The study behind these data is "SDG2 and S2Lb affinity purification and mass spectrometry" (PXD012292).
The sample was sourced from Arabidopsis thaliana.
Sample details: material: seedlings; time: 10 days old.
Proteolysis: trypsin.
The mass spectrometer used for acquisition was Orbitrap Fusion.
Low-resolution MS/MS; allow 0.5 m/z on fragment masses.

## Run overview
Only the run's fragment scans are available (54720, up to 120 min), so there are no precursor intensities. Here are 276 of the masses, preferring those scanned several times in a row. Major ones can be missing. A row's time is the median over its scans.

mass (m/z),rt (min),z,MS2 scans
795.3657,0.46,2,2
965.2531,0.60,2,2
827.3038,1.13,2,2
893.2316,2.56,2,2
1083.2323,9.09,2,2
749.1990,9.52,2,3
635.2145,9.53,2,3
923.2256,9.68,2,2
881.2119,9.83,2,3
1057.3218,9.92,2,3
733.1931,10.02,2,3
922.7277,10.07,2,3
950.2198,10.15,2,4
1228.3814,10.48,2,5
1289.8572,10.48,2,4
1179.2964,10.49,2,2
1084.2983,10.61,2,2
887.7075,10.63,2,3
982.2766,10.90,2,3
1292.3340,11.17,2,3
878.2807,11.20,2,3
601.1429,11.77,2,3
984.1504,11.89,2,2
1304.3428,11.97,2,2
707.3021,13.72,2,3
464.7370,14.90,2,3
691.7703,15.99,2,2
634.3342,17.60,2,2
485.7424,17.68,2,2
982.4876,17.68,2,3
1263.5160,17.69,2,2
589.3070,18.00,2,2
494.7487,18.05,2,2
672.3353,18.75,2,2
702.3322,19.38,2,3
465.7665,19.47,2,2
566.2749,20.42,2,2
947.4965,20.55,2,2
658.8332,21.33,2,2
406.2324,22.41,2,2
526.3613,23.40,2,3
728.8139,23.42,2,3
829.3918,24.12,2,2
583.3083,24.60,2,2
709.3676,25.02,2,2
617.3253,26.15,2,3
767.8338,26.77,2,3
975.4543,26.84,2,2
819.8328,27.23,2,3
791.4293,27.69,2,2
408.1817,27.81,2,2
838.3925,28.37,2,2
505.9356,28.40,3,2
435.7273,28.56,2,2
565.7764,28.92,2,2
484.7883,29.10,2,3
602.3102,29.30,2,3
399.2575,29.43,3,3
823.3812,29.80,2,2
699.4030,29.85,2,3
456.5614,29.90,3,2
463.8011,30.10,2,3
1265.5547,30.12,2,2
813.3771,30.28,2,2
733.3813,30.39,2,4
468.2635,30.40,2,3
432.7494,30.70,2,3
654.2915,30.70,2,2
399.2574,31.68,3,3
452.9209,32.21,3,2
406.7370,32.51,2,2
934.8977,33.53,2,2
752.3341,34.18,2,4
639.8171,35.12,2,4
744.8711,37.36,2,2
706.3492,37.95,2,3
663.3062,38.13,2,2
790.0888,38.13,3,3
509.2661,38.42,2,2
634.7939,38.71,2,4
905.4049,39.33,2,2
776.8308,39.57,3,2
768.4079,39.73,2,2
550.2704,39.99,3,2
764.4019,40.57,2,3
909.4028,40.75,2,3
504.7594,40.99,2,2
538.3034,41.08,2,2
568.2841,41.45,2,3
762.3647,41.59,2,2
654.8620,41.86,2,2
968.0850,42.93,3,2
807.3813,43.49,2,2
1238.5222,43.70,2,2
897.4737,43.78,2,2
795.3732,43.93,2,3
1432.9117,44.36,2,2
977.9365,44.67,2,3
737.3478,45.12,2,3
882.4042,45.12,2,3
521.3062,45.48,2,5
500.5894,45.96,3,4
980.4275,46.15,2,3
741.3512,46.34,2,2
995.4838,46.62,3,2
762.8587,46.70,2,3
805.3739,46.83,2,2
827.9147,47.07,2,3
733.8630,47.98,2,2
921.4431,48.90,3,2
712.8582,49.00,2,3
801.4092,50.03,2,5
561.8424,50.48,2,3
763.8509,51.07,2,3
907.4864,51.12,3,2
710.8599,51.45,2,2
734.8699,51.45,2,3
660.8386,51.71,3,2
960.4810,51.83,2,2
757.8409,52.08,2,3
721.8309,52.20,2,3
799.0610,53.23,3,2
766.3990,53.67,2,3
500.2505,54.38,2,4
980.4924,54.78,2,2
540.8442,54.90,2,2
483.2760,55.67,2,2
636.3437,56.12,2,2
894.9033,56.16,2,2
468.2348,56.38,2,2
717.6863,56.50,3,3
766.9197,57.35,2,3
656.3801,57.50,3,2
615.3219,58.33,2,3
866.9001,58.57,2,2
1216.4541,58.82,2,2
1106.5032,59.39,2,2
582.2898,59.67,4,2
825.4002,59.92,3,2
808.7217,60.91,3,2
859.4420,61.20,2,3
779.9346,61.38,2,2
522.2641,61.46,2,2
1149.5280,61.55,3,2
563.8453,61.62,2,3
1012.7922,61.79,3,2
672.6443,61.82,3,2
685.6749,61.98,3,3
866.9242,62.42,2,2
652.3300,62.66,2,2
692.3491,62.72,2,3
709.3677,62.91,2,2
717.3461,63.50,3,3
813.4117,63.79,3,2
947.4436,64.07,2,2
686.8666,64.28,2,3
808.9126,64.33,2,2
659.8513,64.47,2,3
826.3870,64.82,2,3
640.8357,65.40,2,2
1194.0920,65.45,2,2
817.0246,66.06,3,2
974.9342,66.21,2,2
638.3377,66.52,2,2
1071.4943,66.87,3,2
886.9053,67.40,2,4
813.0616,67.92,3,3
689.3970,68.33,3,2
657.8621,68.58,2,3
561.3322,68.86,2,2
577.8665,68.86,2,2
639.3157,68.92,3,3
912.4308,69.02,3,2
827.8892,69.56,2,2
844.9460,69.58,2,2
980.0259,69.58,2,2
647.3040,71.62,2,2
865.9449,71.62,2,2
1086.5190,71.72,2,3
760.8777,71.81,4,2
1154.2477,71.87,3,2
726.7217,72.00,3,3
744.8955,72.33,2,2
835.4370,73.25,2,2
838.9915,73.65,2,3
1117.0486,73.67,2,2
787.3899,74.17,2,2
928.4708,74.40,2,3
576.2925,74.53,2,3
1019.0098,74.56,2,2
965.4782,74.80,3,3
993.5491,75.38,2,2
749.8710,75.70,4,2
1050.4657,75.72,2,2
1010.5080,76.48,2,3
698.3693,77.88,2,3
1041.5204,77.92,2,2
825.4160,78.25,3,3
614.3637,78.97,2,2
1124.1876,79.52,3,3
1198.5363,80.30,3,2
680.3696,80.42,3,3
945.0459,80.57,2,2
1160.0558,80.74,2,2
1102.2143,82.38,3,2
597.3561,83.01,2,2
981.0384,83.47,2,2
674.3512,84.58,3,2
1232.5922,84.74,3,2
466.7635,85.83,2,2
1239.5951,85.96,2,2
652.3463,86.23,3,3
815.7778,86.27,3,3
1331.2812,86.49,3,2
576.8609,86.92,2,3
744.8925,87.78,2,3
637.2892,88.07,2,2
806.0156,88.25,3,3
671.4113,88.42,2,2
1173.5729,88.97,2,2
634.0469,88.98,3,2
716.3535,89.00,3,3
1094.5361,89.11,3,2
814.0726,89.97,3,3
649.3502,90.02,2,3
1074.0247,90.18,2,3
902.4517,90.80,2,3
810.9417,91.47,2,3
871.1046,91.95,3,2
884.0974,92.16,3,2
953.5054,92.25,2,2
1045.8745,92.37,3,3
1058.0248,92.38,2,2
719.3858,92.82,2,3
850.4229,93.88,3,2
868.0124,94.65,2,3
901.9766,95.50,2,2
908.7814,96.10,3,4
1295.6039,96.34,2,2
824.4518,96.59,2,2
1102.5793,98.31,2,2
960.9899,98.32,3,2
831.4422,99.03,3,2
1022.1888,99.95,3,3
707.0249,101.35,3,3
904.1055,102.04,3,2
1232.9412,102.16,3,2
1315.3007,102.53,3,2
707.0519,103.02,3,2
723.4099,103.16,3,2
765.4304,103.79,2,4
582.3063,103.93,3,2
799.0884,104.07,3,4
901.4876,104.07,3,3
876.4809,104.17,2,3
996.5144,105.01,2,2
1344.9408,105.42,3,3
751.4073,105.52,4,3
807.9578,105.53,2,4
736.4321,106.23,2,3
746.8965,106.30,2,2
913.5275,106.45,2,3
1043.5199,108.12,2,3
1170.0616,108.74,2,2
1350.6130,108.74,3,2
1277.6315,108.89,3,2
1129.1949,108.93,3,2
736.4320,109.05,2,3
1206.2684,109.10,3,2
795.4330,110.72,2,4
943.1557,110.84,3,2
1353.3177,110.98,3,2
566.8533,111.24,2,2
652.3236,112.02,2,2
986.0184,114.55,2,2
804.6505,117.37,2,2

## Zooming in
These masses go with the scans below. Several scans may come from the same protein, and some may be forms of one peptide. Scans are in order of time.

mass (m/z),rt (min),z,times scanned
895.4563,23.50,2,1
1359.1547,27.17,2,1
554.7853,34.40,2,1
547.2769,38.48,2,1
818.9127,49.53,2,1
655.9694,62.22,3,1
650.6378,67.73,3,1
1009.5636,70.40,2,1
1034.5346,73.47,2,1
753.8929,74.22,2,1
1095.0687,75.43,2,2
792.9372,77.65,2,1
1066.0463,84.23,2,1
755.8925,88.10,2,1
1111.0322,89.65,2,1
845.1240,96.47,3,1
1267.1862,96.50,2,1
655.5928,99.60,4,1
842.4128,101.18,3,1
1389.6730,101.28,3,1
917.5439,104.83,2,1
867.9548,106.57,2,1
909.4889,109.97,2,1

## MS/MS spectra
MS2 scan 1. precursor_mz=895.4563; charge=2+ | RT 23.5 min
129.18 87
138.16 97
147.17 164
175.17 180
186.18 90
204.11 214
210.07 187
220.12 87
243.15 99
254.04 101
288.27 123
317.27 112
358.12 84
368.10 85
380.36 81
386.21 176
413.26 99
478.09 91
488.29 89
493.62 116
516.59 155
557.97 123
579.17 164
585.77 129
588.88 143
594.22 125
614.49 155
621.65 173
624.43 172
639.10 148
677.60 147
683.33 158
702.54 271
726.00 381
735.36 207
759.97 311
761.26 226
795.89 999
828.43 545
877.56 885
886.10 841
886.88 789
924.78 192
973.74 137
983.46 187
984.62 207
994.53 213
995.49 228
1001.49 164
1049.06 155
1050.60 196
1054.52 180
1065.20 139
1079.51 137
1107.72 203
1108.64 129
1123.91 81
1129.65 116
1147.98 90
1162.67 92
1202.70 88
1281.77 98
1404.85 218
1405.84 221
Assigned peaks: y1 +R (175.17); y3 +AA (317.27); y11 (994.53); y12 +I (1107.72); y15 +PSL (1404.85); b4 (386.21); b7 +PSL (683.33); y13-H2O (1202.70); b14-H2O (1281.77); parent-H2O++ (886.10); y12 13C (1108.64); y15 13C (1405.84)
Peptide call: KEGAPSLISSGTGNSSAAR (strong)
Source protein: hypothetical protein (AT9943_LOCUS12042, A0A7G2EQG8)

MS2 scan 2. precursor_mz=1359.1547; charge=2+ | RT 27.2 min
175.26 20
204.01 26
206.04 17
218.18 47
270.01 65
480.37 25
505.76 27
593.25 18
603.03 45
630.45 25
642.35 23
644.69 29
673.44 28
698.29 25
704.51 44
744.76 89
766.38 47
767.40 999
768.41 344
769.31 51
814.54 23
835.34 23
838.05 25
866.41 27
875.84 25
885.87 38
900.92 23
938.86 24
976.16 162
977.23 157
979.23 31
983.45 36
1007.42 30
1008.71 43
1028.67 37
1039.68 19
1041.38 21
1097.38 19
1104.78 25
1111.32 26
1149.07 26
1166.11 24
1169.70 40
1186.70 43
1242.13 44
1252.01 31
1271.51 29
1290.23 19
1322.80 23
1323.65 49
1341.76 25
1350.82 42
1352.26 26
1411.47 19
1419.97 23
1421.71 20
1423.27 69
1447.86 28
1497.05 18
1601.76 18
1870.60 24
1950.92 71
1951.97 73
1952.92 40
Assigned peaks: nothing assigned
Peptide call: none found

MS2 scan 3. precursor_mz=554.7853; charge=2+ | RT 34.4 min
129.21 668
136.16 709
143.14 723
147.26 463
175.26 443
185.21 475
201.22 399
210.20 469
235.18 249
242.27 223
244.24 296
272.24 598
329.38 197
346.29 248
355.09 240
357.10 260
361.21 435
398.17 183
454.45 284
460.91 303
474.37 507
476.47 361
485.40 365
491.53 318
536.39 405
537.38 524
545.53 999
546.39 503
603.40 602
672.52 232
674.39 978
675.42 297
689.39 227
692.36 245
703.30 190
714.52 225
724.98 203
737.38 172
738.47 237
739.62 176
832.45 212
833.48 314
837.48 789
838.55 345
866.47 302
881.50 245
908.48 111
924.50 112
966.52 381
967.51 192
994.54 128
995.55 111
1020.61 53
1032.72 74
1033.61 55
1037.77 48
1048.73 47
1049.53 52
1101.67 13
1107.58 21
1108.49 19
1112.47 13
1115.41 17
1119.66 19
Assigned peaks: y1 +R (175.26); y3 +SV (361.21); y4 +I (474.37); y5 +E (603.40); y6 +A (674.39); y7 +Y (837.48); y8 +E (966.52); y9 +A (1037.77); b2 +AA (143.14); b3 +E (272.24); y9-NH3 (1020.61); a3 (244.24); parent-H2O++ (545.53); imm(Y) (136.16); y6 13C (675.42); y7 13C (838.55); y8 13C (967.51)
Peptide call: AAEYAEISVR (very strong)
Source protein: DnaJ protein ERDJ2B (ERDJ2B, F4JIN3)

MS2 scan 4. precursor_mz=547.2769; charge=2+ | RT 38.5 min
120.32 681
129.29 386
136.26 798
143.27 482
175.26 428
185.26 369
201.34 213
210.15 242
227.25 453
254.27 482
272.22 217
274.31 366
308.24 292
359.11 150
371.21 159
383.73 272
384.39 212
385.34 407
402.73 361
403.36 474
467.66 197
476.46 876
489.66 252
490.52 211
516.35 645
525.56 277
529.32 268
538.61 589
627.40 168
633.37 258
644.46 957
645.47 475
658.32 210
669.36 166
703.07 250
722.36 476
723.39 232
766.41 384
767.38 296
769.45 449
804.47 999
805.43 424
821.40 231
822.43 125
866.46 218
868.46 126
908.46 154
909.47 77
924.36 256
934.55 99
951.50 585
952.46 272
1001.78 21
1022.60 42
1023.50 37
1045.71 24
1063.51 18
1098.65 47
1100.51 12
Assigned peaks: y1 +R (175.26); y2 +V (274.31); y3 +E (403.36); y4 +L (516.35); y5 +Q (644.46); y6 +C[+57.0215] (804.47); y6++ (402.73); y7 +F (951.50); y7++ (476.46); y8 +A (1022.60); b2 +AA (143.27); y5-NH3 (627.40); y7-NH3 (934.55); b3-H2O (272.22); parent-H2O++ (538.61); imm(F) (120.32); y5 13C (645.47); y6 13C (805.43); y7 13C (952.46)
Peptide call: AAFC[+57.0215]QLEVR (very strong)
Source protein: hypothetical protein (AT9943_LOCUS20588, A0A7G2FDU6)

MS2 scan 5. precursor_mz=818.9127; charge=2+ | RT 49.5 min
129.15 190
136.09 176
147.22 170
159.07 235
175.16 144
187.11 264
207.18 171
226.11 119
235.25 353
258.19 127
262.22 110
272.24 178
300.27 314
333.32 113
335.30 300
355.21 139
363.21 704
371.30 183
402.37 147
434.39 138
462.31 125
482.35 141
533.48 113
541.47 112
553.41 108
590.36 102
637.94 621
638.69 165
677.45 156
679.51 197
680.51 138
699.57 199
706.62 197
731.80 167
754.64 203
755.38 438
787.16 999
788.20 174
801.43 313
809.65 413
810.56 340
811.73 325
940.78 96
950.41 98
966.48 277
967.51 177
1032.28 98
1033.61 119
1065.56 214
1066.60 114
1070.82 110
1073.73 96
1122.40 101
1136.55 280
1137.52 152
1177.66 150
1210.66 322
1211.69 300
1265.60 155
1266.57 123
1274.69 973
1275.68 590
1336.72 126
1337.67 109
Assigned peaks: y1 +K (147.22); y2 +W (333.32); y3 +T (434.39); y10 (1177.66); y11 +P (1274.69); y11++ (637.94); y12++ +H (706.62); y13++ +P (755.38); b2 +GA (129.15); b3 +P (226.11); b4 +H (363.21); a4 (335.30); parent-H2O++ (809.65); imm(W) (159.07); y11 13C (1275.68)
Peptide call: GAPHPPSLLM[+15.9949]ADTWK (strong)
Source protein: Glycine dehydrogenase (decarboxylating) 1, mitochondrial (GLDP1, Q94B78) (or a close relative)

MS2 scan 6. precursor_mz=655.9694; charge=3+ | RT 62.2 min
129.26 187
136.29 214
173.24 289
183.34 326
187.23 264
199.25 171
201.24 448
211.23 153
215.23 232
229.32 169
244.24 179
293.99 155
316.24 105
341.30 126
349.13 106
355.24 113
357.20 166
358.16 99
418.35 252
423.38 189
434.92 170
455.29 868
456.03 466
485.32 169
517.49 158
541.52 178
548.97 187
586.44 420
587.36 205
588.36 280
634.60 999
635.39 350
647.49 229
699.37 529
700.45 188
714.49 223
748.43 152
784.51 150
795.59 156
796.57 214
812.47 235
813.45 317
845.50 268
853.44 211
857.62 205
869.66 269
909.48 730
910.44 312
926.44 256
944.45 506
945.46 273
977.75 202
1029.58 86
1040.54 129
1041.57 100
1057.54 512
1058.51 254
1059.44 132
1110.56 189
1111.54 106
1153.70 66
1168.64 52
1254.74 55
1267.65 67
Assigned peaks: y6 (699.37); y7 +L (812.47); y8 +P (909.48); y8++ (455.29); y10 +MI (1153.70); y15++ (869.66); b2 +DL (229.32); b3 +S (316.24); b7 (813.45); b8 +M (944.45); b9 +I (1057.54); b11 +PL (1267.65); b11++ (634.60); y1-H2O (129.26); b2-H2O (211.23); a2 (201.24); y6 13C (700.45); b8 13C (945.46); b9 13C (1058.51)
Peptide call: DLSLC[+57.0215]HSMIPLGSC[+57.0215]TM[+15.9949]K (very strong)
Source protein: Glycine dehydrogenase (decarboxylating) 1, mitochondrial (GLDP1, Q94B78) (or a close relative)

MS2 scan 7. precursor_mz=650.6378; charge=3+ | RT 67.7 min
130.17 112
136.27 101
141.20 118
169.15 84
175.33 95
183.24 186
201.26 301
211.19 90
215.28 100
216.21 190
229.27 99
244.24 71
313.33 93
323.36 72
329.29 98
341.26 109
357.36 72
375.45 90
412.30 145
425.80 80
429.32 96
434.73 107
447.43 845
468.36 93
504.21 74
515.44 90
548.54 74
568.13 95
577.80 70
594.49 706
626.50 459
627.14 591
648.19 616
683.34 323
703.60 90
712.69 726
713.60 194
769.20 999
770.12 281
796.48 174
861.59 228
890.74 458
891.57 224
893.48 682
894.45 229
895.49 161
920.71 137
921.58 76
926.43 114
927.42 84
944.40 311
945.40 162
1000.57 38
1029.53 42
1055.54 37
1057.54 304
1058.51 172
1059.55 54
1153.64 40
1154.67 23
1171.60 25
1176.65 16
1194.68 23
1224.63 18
Compared with scan 6, this peptide measures about 15.99 Da lighter. Shared peaks include that scan's b2, b8 and b9. Shifted by that mass, divided by the ion's charge: that scan's y6 to 683.34, y7 to 796.48, y8 to 893.48, y8++ to 447.43, y15++ to 861.59.
Assigned peaks: y5 (626.50); y6 +G (683.34); y7 +L (796.48); y8 +P (893.48); y8++ (447.43); y9++ +I (504.21); y11 +SM (1224.63); y15++ (861.59); b2 +DL (229.27); b4 +SL (429.32); b4++ (215.28); b8 (944.40); b9 +I (1057.54); b10++ +P (577.80); y1-NH3 (130.17); b2-H2O (211.19); b8-H2O (926.43); a2 (201.26); a9 (1029.53); y8 13C (894.45); b8-H2O 13C (927.42); b8 13C (945.40); b9 13C (1058.51)
Peptide call: DLSLC[+57.0215]HSMIPLGSC[+57.0215]TMK (very strong)
Source protein: Glycine dehydrogenase (decarboxylating) 1, mitochondrial (GLDP1, Q94B78) (or a close relative)

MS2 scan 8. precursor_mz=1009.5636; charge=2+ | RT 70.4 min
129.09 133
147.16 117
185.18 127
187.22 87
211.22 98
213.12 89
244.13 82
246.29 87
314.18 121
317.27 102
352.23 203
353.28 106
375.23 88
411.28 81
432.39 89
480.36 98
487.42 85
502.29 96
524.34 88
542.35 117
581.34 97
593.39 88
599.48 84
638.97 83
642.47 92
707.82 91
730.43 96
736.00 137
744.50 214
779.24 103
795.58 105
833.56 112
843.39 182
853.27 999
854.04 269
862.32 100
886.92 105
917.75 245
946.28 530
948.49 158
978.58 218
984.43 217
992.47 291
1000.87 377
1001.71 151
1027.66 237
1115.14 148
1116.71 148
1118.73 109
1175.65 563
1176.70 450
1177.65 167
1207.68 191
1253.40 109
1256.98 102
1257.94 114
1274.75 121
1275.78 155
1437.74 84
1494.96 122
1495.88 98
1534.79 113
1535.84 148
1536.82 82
Assigned peaks: y1 +K (147.16); y2 +V (246.29); y3 +A (317.27); y4 +Y (480.36); y5 +L (593.39); y10 (1175.65); y11 +V (1274.75); y12 +Y (1437.74); y13 +G (1494.96); y15++ +PI (853.27); y16++ +E (917.75); b2 +LA (185.18); b3 +E (314.18); b4 +P (411.28); b5 +I (524.34); b6 +G (581.34); b7 +Y (744.50); b8 +V (843.39); b11++ +PKE (599.48); y1-H2O (129.09); parent-H2O++ (1000.87); y10 13C (1176.70); y13 13C (1495.88)
Peptide call: LAEPIGYVPKEDILYAVK (very strong)
Source protein: Assimilatory sulfite reductase (ferredoxin), chloroplastic (SIR, Q9LZ66)

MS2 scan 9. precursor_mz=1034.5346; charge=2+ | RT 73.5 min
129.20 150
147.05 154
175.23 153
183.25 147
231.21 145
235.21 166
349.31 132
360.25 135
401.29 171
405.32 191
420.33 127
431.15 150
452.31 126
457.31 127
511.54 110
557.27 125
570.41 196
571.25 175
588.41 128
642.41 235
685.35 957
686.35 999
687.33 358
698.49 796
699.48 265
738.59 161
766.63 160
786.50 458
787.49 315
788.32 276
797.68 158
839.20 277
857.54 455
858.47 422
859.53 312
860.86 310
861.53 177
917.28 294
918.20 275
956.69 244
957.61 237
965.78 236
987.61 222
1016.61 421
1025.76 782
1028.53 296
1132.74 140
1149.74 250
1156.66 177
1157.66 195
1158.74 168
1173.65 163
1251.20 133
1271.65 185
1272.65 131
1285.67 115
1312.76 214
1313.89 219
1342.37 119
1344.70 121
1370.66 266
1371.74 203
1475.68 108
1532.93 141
Assigned peaks: y1 +R (175.23); y3 +IL (401.29); y6 +PTV (698.49); y7 +V (797.68); y10 +NTH (1149.74); y11 +Y (1312.76); y12 +Y (1475.68); y13 +G (1532.93); y15++ +GM (860.86); b2 +SF (235.21); b4 +IG (405.32); b11 (1271.65); b12 +V (1370.66); y10-NH3 (1132.74); y12++ or b7-H2O (738.59); parent-H2O++ (1025.76); y6 13C (699.48); b11 13C (1272.65); y11 13C (1313.89); b12 13C (1371.74)
Peptide call: SFIGMGYYNTHVPTVILR (very strong)
Source protein: Glycine dehydrogenase (decarboxylating) 1, mitochondrial (GLDP1, Q94B78)

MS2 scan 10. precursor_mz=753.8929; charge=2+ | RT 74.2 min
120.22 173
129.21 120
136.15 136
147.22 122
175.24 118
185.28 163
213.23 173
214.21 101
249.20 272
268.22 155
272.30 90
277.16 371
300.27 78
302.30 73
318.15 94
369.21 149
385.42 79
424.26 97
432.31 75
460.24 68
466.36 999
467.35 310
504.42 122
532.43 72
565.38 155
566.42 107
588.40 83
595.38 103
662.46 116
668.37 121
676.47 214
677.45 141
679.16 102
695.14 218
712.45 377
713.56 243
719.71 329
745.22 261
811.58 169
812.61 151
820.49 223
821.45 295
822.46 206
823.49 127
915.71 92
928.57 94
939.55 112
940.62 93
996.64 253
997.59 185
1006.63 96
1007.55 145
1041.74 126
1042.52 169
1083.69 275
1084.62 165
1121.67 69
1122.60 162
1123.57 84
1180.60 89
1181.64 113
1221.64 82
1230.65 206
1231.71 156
Assigned peaks: y1 +R (175.24); y2 +P (272.30); y3 +P (369.21); y4 +P (466.36); y5 +V (565.38); y6 +F (712.45); y7 +V (811.58); y9 +GA (939.55); y10 +G (996.64); y11 +S (1083.69); y12 +F (1230.65); b2 +FE (277.16); b3 +F (424.26); b11-NH3 (1121.67); a2 (249.20); a7 (668.37); parent-H2O++ (745.22); y4 13C (467.35); y10 13C (997.59); y11 13C (1084.62); y12 13C (1231.71)
Peptide call: FEFSGGAVFVPPPR (very strong)
Source protein: hypothetical protein (AT9943_LOCUS12042, A0A7G2EQG8)

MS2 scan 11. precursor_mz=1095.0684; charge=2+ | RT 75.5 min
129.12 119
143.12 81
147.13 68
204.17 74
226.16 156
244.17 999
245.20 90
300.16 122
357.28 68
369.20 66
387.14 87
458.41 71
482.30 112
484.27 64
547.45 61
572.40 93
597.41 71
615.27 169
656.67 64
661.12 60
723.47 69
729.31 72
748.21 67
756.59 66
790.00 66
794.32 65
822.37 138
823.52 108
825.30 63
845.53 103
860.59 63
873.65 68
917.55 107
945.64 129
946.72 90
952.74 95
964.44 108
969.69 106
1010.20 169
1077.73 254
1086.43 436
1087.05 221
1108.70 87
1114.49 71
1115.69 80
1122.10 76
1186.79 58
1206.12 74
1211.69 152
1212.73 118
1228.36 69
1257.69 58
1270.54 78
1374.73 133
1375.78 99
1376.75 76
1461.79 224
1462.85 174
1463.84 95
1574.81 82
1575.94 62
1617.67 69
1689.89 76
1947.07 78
Assigned peaks: y1 +K (147.13); y2 +P (244.17); y3 +I (357.28); y4 +T (458.41); y5 +N (572.40); y7 +HL (822.37); y8 +F (969.69); y10 +NQ (1211.69); y11 +Y (1374.73); y12 +S (1461.79); y13 +L (1574.81); y14 +D (1689.89); y14++ (845.53); y16++ +SL (945.64); y17++ +E (1010.20); b3 +GIE (300.16); b4 +S (387.14); b6 +LD (615.27); b14 (1617.67); y1-H2O (129.12); y2-H2O (226.16); b4-H2O (369.20); b5-H2O (482.30); a2 (143.12); parent-H2O++ (1086.43); parent-NH3++ (1087.05); y10 13C (1212.73); y11 13C (1375.78); y12 13C (1462.85); y13 13C (1575.94)
Peptide call: GIESLDLSYNQFHLNTIPK (very strong)
Source protein: Leucine-rich repeat (LRR) family protein (At1g33590, A0A1P8AWX3)

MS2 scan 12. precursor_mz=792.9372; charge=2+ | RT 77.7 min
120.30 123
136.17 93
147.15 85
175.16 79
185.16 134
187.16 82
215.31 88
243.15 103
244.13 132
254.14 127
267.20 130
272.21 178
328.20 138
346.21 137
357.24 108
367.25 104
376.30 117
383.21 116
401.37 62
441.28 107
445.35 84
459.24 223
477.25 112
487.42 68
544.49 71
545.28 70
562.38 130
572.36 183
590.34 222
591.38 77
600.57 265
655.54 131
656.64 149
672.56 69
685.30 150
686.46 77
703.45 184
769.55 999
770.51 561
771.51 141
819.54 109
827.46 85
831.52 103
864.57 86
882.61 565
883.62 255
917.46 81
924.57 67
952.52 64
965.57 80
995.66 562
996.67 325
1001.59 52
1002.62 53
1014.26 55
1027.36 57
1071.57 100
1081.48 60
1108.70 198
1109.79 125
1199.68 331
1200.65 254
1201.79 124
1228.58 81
Assigned peaks: y1 +K (147.15); y5 (487.42); y7 +GQ (672.56); y8 +P (769.55); y9 +L (882.61); y10 +I (995.66); y11 +I (1108.70); b3 +EES (346.21); b4 +M (477.25); b5 +I (590.34); b6 +I (703.45); y2-NH3 (243.15); y9-H2O (864.57); b3-H2O (328.20); b4-H2O (459.24); b5-H2O (572.36); b6-H2O (685.30); b9-H2O (952.52); b10-NH3 (1081.48); a5 (562.38); b5 13C (591.38); b6-H2O 13C (686.46); y8 13C (770.51); y9 13C (883.62); y10 13C (996.67); y11 13C (1109.79)
Peptide call: EESMIILPGQAVGLK (very strong)
Source protein: hypothetical protein (AT9943_LOCUS20588, A0A7G2FDU6)

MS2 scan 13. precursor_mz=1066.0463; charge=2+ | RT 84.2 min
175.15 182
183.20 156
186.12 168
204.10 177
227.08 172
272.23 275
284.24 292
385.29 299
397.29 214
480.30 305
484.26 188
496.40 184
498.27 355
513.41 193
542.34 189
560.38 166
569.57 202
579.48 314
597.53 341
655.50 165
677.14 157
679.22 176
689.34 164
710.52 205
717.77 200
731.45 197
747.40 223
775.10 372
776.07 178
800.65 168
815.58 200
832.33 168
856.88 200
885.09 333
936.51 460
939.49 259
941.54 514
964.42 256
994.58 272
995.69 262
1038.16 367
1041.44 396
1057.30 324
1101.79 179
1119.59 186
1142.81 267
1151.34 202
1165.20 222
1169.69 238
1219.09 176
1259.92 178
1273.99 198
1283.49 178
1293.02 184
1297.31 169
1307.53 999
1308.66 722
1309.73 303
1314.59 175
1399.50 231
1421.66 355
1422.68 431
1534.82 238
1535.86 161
Assigned peaks: y1 +R (175.15); y6 (679.22); y8 +PC[+57.0215] (936.51); y11 +PC[+57.0215]N (1307.53); y12 +N (1421.66); y13 +I (1534.82); b3 +TVA (272.23); b4 +I (385.29); b5 +L (498.27); b6 +V (597.53); b7 +I (710.52); b2-H2O (183.20); b5-H2O (480.30); b6-H2O (579.48); a6 (569.57); parent-H2O++ (1057.30); y11 13C (1308.66); y13 13C (1535.86)
Peptide call: TVAILVINPC[+57.0215]NPC[+57.0215]GNVFSR (very strong)
Source protein: hypothetical protein (AT9943_LOCUS20588, A0A7G2FDU6)

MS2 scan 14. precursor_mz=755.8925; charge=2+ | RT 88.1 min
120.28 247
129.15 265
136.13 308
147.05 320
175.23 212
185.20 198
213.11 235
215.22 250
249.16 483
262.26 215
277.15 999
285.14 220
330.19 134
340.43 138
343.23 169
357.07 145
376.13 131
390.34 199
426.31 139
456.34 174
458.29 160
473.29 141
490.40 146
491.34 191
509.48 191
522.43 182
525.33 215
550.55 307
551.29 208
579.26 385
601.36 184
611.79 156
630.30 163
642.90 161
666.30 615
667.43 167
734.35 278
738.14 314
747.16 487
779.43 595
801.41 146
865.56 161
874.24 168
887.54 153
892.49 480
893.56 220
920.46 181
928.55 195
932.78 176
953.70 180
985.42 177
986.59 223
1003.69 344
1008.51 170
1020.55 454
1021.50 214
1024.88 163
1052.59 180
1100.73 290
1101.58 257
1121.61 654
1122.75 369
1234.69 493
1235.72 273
Assigned peaks: y1 +K (147.05); y2 +D (262.26); y5 +GPY (579.26); y6 +S (666.30); y7 +L (779.43); y8 +L (892.49); y9 +Q (1020.55); y10 +T (1121.61); y11 +L (1234.69); b2 +FE (277.15); b4 +LT (491.34); y1-H2O (129.15); b4-H2O (473.29); b5-H2O (601.36); a2 (249.16); b3 or y7++ (390.34); parent-H2O++ (747.16); imm(Y) (136.13); y6 13C (667.43); y8 13C (893.56); y9 13C (1021.50); y10 13C (1122.75); y11 13C (1235.72)
Peptide call: FELTQLLSGPYDK (very strong)
Source protein: hypothetical protein (AT9943_LOCUS20588, A0A7G2FDU6)

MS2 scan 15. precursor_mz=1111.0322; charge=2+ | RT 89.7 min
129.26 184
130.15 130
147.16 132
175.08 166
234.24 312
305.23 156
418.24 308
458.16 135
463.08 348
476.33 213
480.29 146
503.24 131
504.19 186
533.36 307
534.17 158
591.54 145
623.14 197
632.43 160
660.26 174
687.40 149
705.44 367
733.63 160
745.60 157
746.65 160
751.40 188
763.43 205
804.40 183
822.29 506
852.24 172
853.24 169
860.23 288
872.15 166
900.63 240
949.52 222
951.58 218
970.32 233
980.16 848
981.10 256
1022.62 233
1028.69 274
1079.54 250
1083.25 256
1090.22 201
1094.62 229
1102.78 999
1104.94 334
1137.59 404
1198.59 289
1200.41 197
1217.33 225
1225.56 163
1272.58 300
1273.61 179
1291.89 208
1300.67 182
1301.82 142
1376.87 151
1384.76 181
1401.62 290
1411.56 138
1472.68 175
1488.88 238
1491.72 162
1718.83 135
Assigned peaks: y1 +K (147.16); y2 +S (234.24); y3 +A (305.23); y4 +L (418.24); y5 +D (533.36); y6 +V (632.43); y7 +M (763.43); y8 +H (900.63); y9 +Q (1028.69); y11 +MI (1272.58); y18++ (980.16); b5 (504.19); b9 (949.52); y1-H2O (129.26); a5 (476.33); y11 13C (1273.61)
Peptide call: FDAGLTESQMIQHMVDLASK (very strong)
Source protein: Glycine dehydrogenase (decarboxylating) 1, mitochondrial (GLDP1, Q94B78)

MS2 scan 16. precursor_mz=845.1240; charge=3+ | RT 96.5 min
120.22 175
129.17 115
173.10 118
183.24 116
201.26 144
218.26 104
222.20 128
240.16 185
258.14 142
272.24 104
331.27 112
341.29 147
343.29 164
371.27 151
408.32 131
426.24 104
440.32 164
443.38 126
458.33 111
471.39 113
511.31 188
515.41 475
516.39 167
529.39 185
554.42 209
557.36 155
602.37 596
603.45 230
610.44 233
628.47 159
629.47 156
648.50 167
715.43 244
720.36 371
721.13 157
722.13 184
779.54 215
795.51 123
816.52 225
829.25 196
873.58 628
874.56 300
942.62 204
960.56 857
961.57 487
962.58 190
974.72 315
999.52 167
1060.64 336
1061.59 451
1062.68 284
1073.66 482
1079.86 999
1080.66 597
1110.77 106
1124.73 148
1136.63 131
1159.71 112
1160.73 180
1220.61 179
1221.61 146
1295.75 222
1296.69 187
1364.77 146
Assigned peaks: y2 +AK (218.26); y3 +L (331.27); y5 +PS (515.41); y6 +S (602.37); y7 +L (715.43); y8 +T (816.52); y9 +G (873.58); y10 +S (960.56); y11 +L (1073.66); y12 +F (1220.61); y14 +GS (1364.77); b3 +VSA (258.14); b4 +L (371.27); b5 +S (458.33); b6 +V (557.36); b7 +A (628.47); b11 (999.52); y1-H2O (129.17); y10-H2O (942.62); b3-H2O (240.16); b5-H2O (440.32); b7-H2O (610.44); b9-H2O (795.51); b15-H2O++ (648.50); b16-H2O++ (722.13); a6 (529.39); a4 or b8++ (343.29); imm(F) (120.22); y5 13C (516.39); y6 13C (603.45); y9 13C (874.56); y10 13C (961.57); y12 13C (1221.61)
Peptide call: VSALSVAGQADVAGSFLSGTLSPSLAK (very strong)
Source protein: Leucine-rich repeat (LRR) family protein (At1g33590, A0A1P8AWX3)

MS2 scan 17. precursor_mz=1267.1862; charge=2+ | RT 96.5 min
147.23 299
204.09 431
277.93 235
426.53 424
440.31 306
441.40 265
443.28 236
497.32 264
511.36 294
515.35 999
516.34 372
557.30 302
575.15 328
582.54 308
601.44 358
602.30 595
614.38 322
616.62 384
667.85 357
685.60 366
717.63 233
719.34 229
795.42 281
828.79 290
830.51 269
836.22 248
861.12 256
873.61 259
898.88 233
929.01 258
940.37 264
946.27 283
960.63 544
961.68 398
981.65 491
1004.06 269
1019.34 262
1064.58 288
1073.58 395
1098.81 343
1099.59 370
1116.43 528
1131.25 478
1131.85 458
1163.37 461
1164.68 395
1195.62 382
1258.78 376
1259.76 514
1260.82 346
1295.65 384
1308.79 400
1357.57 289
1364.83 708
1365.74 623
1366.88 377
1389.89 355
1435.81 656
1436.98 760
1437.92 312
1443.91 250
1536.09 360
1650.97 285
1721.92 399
Same neutral mass as scan 16, in a different charge state and at about the same time. The peaks in common include that scan's b6, y5, y6, y9, y10, y11 and y14.
Assigned peaks: y1 +K (147.23); y5 (515.35); y6 +S (602.30); y9 +GTL (873.61); y10 +S (960.63); y11 +L (1073.58); y14 +GSF (1364.83); y15 +A (1435.81); y18++ +ADV (861.12); b6 (557.30); b8 +AG (685.60); b12 (1098.81); y5-H2O (497.32); b5-H2O (440.31); b9-H2O (795.42); b11-H2O (981.65); b15-H2O (1295.65); b16-NH3 (1443.91); y5 13C (516.34); y10 13C (961.68); y14 13C (1365.74)
Peptide call: VSALSVAGQADVAGSFLSGTLSPSLAK (strong)
Source protein: Leucine-rich repeat (LRR) family protein (At1g33590, A0A1P8AWX3)

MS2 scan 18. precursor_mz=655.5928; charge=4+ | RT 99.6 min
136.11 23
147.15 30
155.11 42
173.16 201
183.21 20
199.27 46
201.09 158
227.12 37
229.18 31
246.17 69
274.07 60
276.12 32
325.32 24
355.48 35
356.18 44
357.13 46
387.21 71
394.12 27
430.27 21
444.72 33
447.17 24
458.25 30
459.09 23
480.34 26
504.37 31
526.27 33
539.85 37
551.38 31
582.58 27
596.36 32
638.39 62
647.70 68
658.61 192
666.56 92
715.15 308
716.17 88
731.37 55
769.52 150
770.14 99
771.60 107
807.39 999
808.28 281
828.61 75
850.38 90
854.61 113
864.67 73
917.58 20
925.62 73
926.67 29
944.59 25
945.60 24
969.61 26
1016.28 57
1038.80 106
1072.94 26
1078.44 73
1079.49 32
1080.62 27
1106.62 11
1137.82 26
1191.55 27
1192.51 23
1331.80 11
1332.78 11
Assigned peaks: y1 +K (147.15); y2 +E (276.12); y8++ (480.34); y11++ +SIR (658.61); y12++ +I (715.15); y13++ +L (771.60); y15++ +DA (864.67); y16++ +C[+57.0215] (944.59); y19+++ +DRF (769.52); y21+++ +EL (850.38); b2 +AE (201.09); b8++ (504.37); b9 +A (1078.44); b9++ (539.85); b10 +L (1191.55); b10++ (596.36); a2 (173.16); y14++ or y20+++ (807.39); b9 13C (1079.49); b10 13C (1192.51)
Peptide call: AELDRFC[+57.0215]DALISIREEIAQIEK (very strong)
Source protein: Glycine dehydrogenase (decarboxylating) 1, mitochondrial (GLDP1, Q94B78)

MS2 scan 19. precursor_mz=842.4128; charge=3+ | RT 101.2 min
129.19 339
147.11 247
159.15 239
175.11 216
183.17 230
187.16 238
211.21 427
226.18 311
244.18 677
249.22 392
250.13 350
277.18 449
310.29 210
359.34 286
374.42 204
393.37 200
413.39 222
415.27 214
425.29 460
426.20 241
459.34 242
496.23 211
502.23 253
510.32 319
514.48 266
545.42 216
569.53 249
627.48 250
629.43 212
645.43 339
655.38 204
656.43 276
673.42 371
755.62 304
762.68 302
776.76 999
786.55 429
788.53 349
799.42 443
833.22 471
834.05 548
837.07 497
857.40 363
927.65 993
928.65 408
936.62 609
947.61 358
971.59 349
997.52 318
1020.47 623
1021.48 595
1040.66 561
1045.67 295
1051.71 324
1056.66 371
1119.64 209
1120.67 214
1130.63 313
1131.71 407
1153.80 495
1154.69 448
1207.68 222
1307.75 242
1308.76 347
Assigned peaks: y1 +K (147.11); y2 +P (244.18); y3 +D (359.34); y5 +SV (545.42); y6 +Q (673.42); y7 +I (786.55); y8 +A (857.40); y10 +C[+57.0215]L (1130.63); b3 +NYF (425.29); y1-H2O (129.19); y2-H2O (226.18); y6-H2O (655.38); y6-NH3 (656.43)
Peptide call: NYFIETEEQIQC[+57.0215]LAIQSVDPK (very strong)
Source protein: hypothetical protein (AT9943_LOCUS12042, A0A7G2EQG8)

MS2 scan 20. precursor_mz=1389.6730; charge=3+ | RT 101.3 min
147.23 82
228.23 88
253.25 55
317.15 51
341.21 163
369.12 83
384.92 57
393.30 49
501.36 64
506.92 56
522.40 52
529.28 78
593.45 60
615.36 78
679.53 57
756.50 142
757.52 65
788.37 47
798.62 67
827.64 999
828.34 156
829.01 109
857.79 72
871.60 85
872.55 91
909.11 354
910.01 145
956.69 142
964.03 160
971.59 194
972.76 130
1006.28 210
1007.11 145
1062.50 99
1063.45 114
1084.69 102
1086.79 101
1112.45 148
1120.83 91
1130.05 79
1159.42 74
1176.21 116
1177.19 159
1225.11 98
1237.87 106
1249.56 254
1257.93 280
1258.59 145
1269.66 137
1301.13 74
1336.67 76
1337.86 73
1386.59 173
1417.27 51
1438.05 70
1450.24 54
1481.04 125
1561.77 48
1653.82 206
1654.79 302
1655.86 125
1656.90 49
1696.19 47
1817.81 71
Assigned peaks: y1 +K (147.23); y3 +FV (393.30); y4 +E (522.40); y5 +A (593.45); y6 +Y (756.50); y7 +D (871.60); y11 (1269.66); y15 (1653.82); y15++ (827.64); y16++ +Y (909.11); y30++ (1654.79); b6 (615.36); b9 +KDI (971.59); b10 +D (1086.79); b11 +Y (1249.56); b12 +S (1336.67); b15++ +SGD (798.62); b18++ +VC[+57.0215]G (956.69); b19++ +V (1006.28); b20++ +L (1062.50); b21++ +V (1112.45); b22++ +Q (1176.21); b23++ +Y (1257.93); y2-H2O (228.23); b4-H2O (369.12); y6 13C (757.52); b9 13C (972.76); b12 13C (1337.86)
Peptide call: VVTSDLKDIDYSSGDVC[+57.0215]GVLVQYPGTEGEVLDYAEFVK (very strong)
Source protein: Glycine dehydrogenase (decarboxylating) 1, mitochondrial (GLDP1, Q94B78)

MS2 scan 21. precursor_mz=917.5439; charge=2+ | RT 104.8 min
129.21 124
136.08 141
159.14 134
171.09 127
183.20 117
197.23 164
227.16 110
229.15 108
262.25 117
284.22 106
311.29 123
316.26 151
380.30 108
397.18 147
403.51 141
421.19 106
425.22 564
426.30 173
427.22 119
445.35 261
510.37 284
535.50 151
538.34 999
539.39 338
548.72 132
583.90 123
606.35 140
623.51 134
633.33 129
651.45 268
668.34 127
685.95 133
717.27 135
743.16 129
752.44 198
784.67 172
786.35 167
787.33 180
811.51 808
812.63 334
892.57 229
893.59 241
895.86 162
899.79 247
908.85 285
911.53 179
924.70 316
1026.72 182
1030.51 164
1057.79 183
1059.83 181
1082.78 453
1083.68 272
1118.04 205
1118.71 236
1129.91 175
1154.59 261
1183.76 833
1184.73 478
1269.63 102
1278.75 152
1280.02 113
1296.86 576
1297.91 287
Assigned peaks: y4 (445.35); y8 (811.51); y9 +I (924.70); y11 +GT (1082.78); y12 +T (1183.76); y13 +L (1296.86); b2 +[+26.0157]-LG (197.23); b3 +N (311.29); b4 +N (425.22); b5 +L (538.34); b6 +L (651.45); b7 +T (752.44); y1-H2O (129.21); b6-H2O (633.33); b9-H2O (892.57); b9-NH3 (893.59); a4 (397.18); a5 (510.37); a6 (623.51); parent-H2O++ (908.85); b4 13C (426.30); b5 13C (539.39); y8 13C (812.63); y11 13C (1083.68); y12 13C (1184.73); y13 13C (1297.91)
Peptide call: [+26.0157]-LGNNLLTGTIPLGVANLK (strong)
Source protein: Leucine-rich repeat (LRR) family protein (At1g33590, A0A1P8AWX3)

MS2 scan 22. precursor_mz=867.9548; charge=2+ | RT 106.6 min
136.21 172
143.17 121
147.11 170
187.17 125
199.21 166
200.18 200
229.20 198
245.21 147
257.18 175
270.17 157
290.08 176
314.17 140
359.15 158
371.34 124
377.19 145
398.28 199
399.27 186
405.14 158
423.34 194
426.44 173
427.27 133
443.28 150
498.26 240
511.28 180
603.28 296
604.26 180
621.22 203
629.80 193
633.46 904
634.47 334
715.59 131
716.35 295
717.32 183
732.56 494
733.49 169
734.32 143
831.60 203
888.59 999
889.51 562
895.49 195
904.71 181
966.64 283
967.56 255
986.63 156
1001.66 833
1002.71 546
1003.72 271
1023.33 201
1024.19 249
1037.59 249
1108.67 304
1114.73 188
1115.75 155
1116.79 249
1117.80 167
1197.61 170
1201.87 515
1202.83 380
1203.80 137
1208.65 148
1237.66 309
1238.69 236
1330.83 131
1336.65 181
Assigned peaks: y1 +K (147.11); y3 +YL (423.34); y5 +PL (633.46); y6 +V (732.56); y7 +V (831.60); y8 +G (888.59); y9 +L (1001.66); y10 +I (1114.73); y11 +S (1201.87); y12 +E (1330.83); b2 +DE (245.21); b3 +C[+57.0215] (405.14); b5 +ES (621.22); b6 +I (734.32); b5-H2O (603.28); b6-H2O (716.35); a3 (377.19); imm(Y) (136.21); y5 13C (634.47); y6 13C (733.49); y8 13C (889.51); y9 13C (1002.71); y10 13C (1115.75); y11 13C (1202.83)
Peptide call: DEC[+57.0215]ESILGVVPLYLK (very strong)
Source protein: Uncharacterized protein (At2g23390, A0A178W2B7)

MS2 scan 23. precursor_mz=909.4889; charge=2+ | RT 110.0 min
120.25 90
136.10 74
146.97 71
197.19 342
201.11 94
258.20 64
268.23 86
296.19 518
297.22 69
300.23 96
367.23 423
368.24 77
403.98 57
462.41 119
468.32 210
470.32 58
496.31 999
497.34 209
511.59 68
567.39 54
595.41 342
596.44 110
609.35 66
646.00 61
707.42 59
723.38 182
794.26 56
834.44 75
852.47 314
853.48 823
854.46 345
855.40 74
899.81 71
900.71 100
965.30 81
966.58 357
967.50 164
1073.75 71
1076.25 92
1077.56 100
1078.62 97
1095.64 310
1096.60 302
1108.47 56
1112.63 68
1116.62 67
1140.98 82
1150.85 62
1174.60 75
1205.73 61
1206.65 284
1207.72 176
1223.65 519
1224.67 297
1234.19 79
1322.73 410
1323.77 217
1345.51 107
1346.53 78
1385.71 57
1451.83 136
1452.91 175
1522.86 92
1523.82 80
Assigned peaks: y4 (462.41); y5 +F (609.35); y7 +PF (853.48); y8 +L (966.58); y9 +E (1095.64); y10 +Q (1223.65); y11 +V (1322.73); y12 +E (1451.83); y13 +A (1522.86); b2 +[+26.0157]-LG (197.19); b3 +V (296.19); b4 +A (367.23); b5 +E (496.31); b6 +V (595.41); b7 +Q (723.38); b8 +E (852.47); y9-H2O (1077.56); y10-H2O (1205.73); y10-NH3 (1206.65); b8-H2O (834.44); a3 (268.23); a5 (468.32); a6 (567.39); parent-H2O++ (900.71); imm(F) (120.25); b4 13C (368.24); b5 13C (497.34); b6 13C (596.44); y7 13C (854.46); y8 13C (967.50); y10-NH3 13C (1207.72); y10 13C (1224.67); y11 13C (1323.77); y13 13C (1523.82)
Peptide call: [+26.0157]-LGVAEVQELPFFDTVK (strong)
Source protein: Glycine dehydrogenase (decarboxylating) 1, mitochondrial (GLDP1, Q94B78)

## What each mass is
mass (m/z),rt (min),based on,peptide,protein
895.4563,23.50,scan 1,KEGAPSLISSGTGNSSAAR,hypothetical protein (A0A7G2EQG8)
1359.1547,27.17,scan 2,unassigned,-
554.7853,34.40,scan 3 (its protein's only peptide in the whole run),AAEYAEISVR,ERDJ2B (rests on one peptide)
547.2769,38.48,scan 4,AAFC[+57.0215]QLEVR,hypothetical protein (A0A7G2FDU6)
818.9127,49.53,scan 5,GAPHPPSLLM[+15.9949]ADTWK,GLDP1 (or a close relative)
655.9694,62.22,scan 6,DLSLC[+57.0215]HSMIPLGSC[+57.0215]TM[+15.9949]K,GLDP1 (or a close relative)
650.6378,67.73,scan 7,DLSLC[+57.0215]HSMIPLGSC[+57.0215]TMK,GLDP1 (or a close relative)
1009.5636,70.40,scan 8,LAEPIGYVPKEDILYAVK,SIR
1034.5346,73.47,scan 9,SFIGMGYYNTHVPTVILR,GLDP1
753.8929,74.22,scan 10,FEFSGGAVFVPPPR,hypothetical protein (A0A7G2EQG8)
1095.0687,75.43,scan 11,GIESLDLSYNQFHLNTIPK,Leucine-rich repeat (LRR) family protein (A0A1P8AWX3)
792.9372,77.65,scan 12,EESMIILPGQAVGLK,hypothetical protein (A0A7G2FDU6)
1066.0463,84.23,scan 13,TVAILVINPC[+57.0215]NPC[+57.0215]GNVFSR,hypothetical protein (A0A7G2FDU6)
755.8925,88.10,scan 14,FELTQLLSGPYDK,hypothetical protein (A0A7G2FDU6)
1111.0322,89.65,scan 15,FDAGLTESQMIQHMVDLASK,GLDP1
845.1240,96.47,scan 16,VSALSVAGQADVAGSFLSGTLSPSLAK,Leucine-rich repeat (LRR) family protein (A0A1P8AWX3)
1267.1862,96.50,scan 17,VSALSVAGQADVAGSFLSGTLSPSLAK,Leucine-rich repeat (LRR) family protein (A0A1P8AWX3)
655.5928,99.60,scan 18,AELDRFC[+57.0215]DALISIREEIAQIEK,GLDP1
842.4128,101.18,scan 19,NYFIETEEQIQC[+57.0215]LAIQSVDPK,hypothetical protein (A0A7G2EQG8)
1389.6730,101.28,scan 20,VVTSDLKDIDYSSGDVC[+57.0215]GVLVQYPGTEGEVLDYAEFVK,GLDP1
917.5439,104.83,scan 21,[+26.0157]-LGNNLLTGTIPLGVANLK,Leucine-rich repeat (LRR) family protein (A0A1P8AWX3)
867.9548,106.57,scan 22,DEC[+57.0215]ESILGVVPLYLK,Uncharacterized protein (A0A178W2B7)
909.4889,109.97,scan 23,[+26.0157]-LGVAEVQELPFFDTVK,GLDP1

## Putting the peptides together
- Scans 1, 10 and 19: 3 peptides of hypothetical protein (AT9943_LOCUS12042, A0A7G2EQG8). These scans cover residues 740-758 and 1402-1436 of its 1471 residues.
- Scans 4, 12, 13 and 14: 4 peptides of hypothetical protein (AT9943_LOCUS20588, A0A7G2FDU6). These scans cover residues 192-204, 595-603, 628-646 and 796-810 of its 843 residues.
- Scans 5, 6, 7, 9, 15, 18, 20 and 23: 7 peptides of Glycine dehydrogenase (decarboxylating) 1, mitochondrial (GLDP1, Q94B78). These scans cover residues 125-144, 150-167, 264-301, 445-460, 565-581, 937-958 and 970-984 of its 1037 residues. 2 of the peptides could also come from a close relative.
- Scans 11, 16, 17 and 21: 3 peptides of Leucine-rich repeat (LRR) family protein (At1g33590, A0A1P8AWX3). These scans cover residues 110-136, 218-235 and 355-373 of its 514 residues.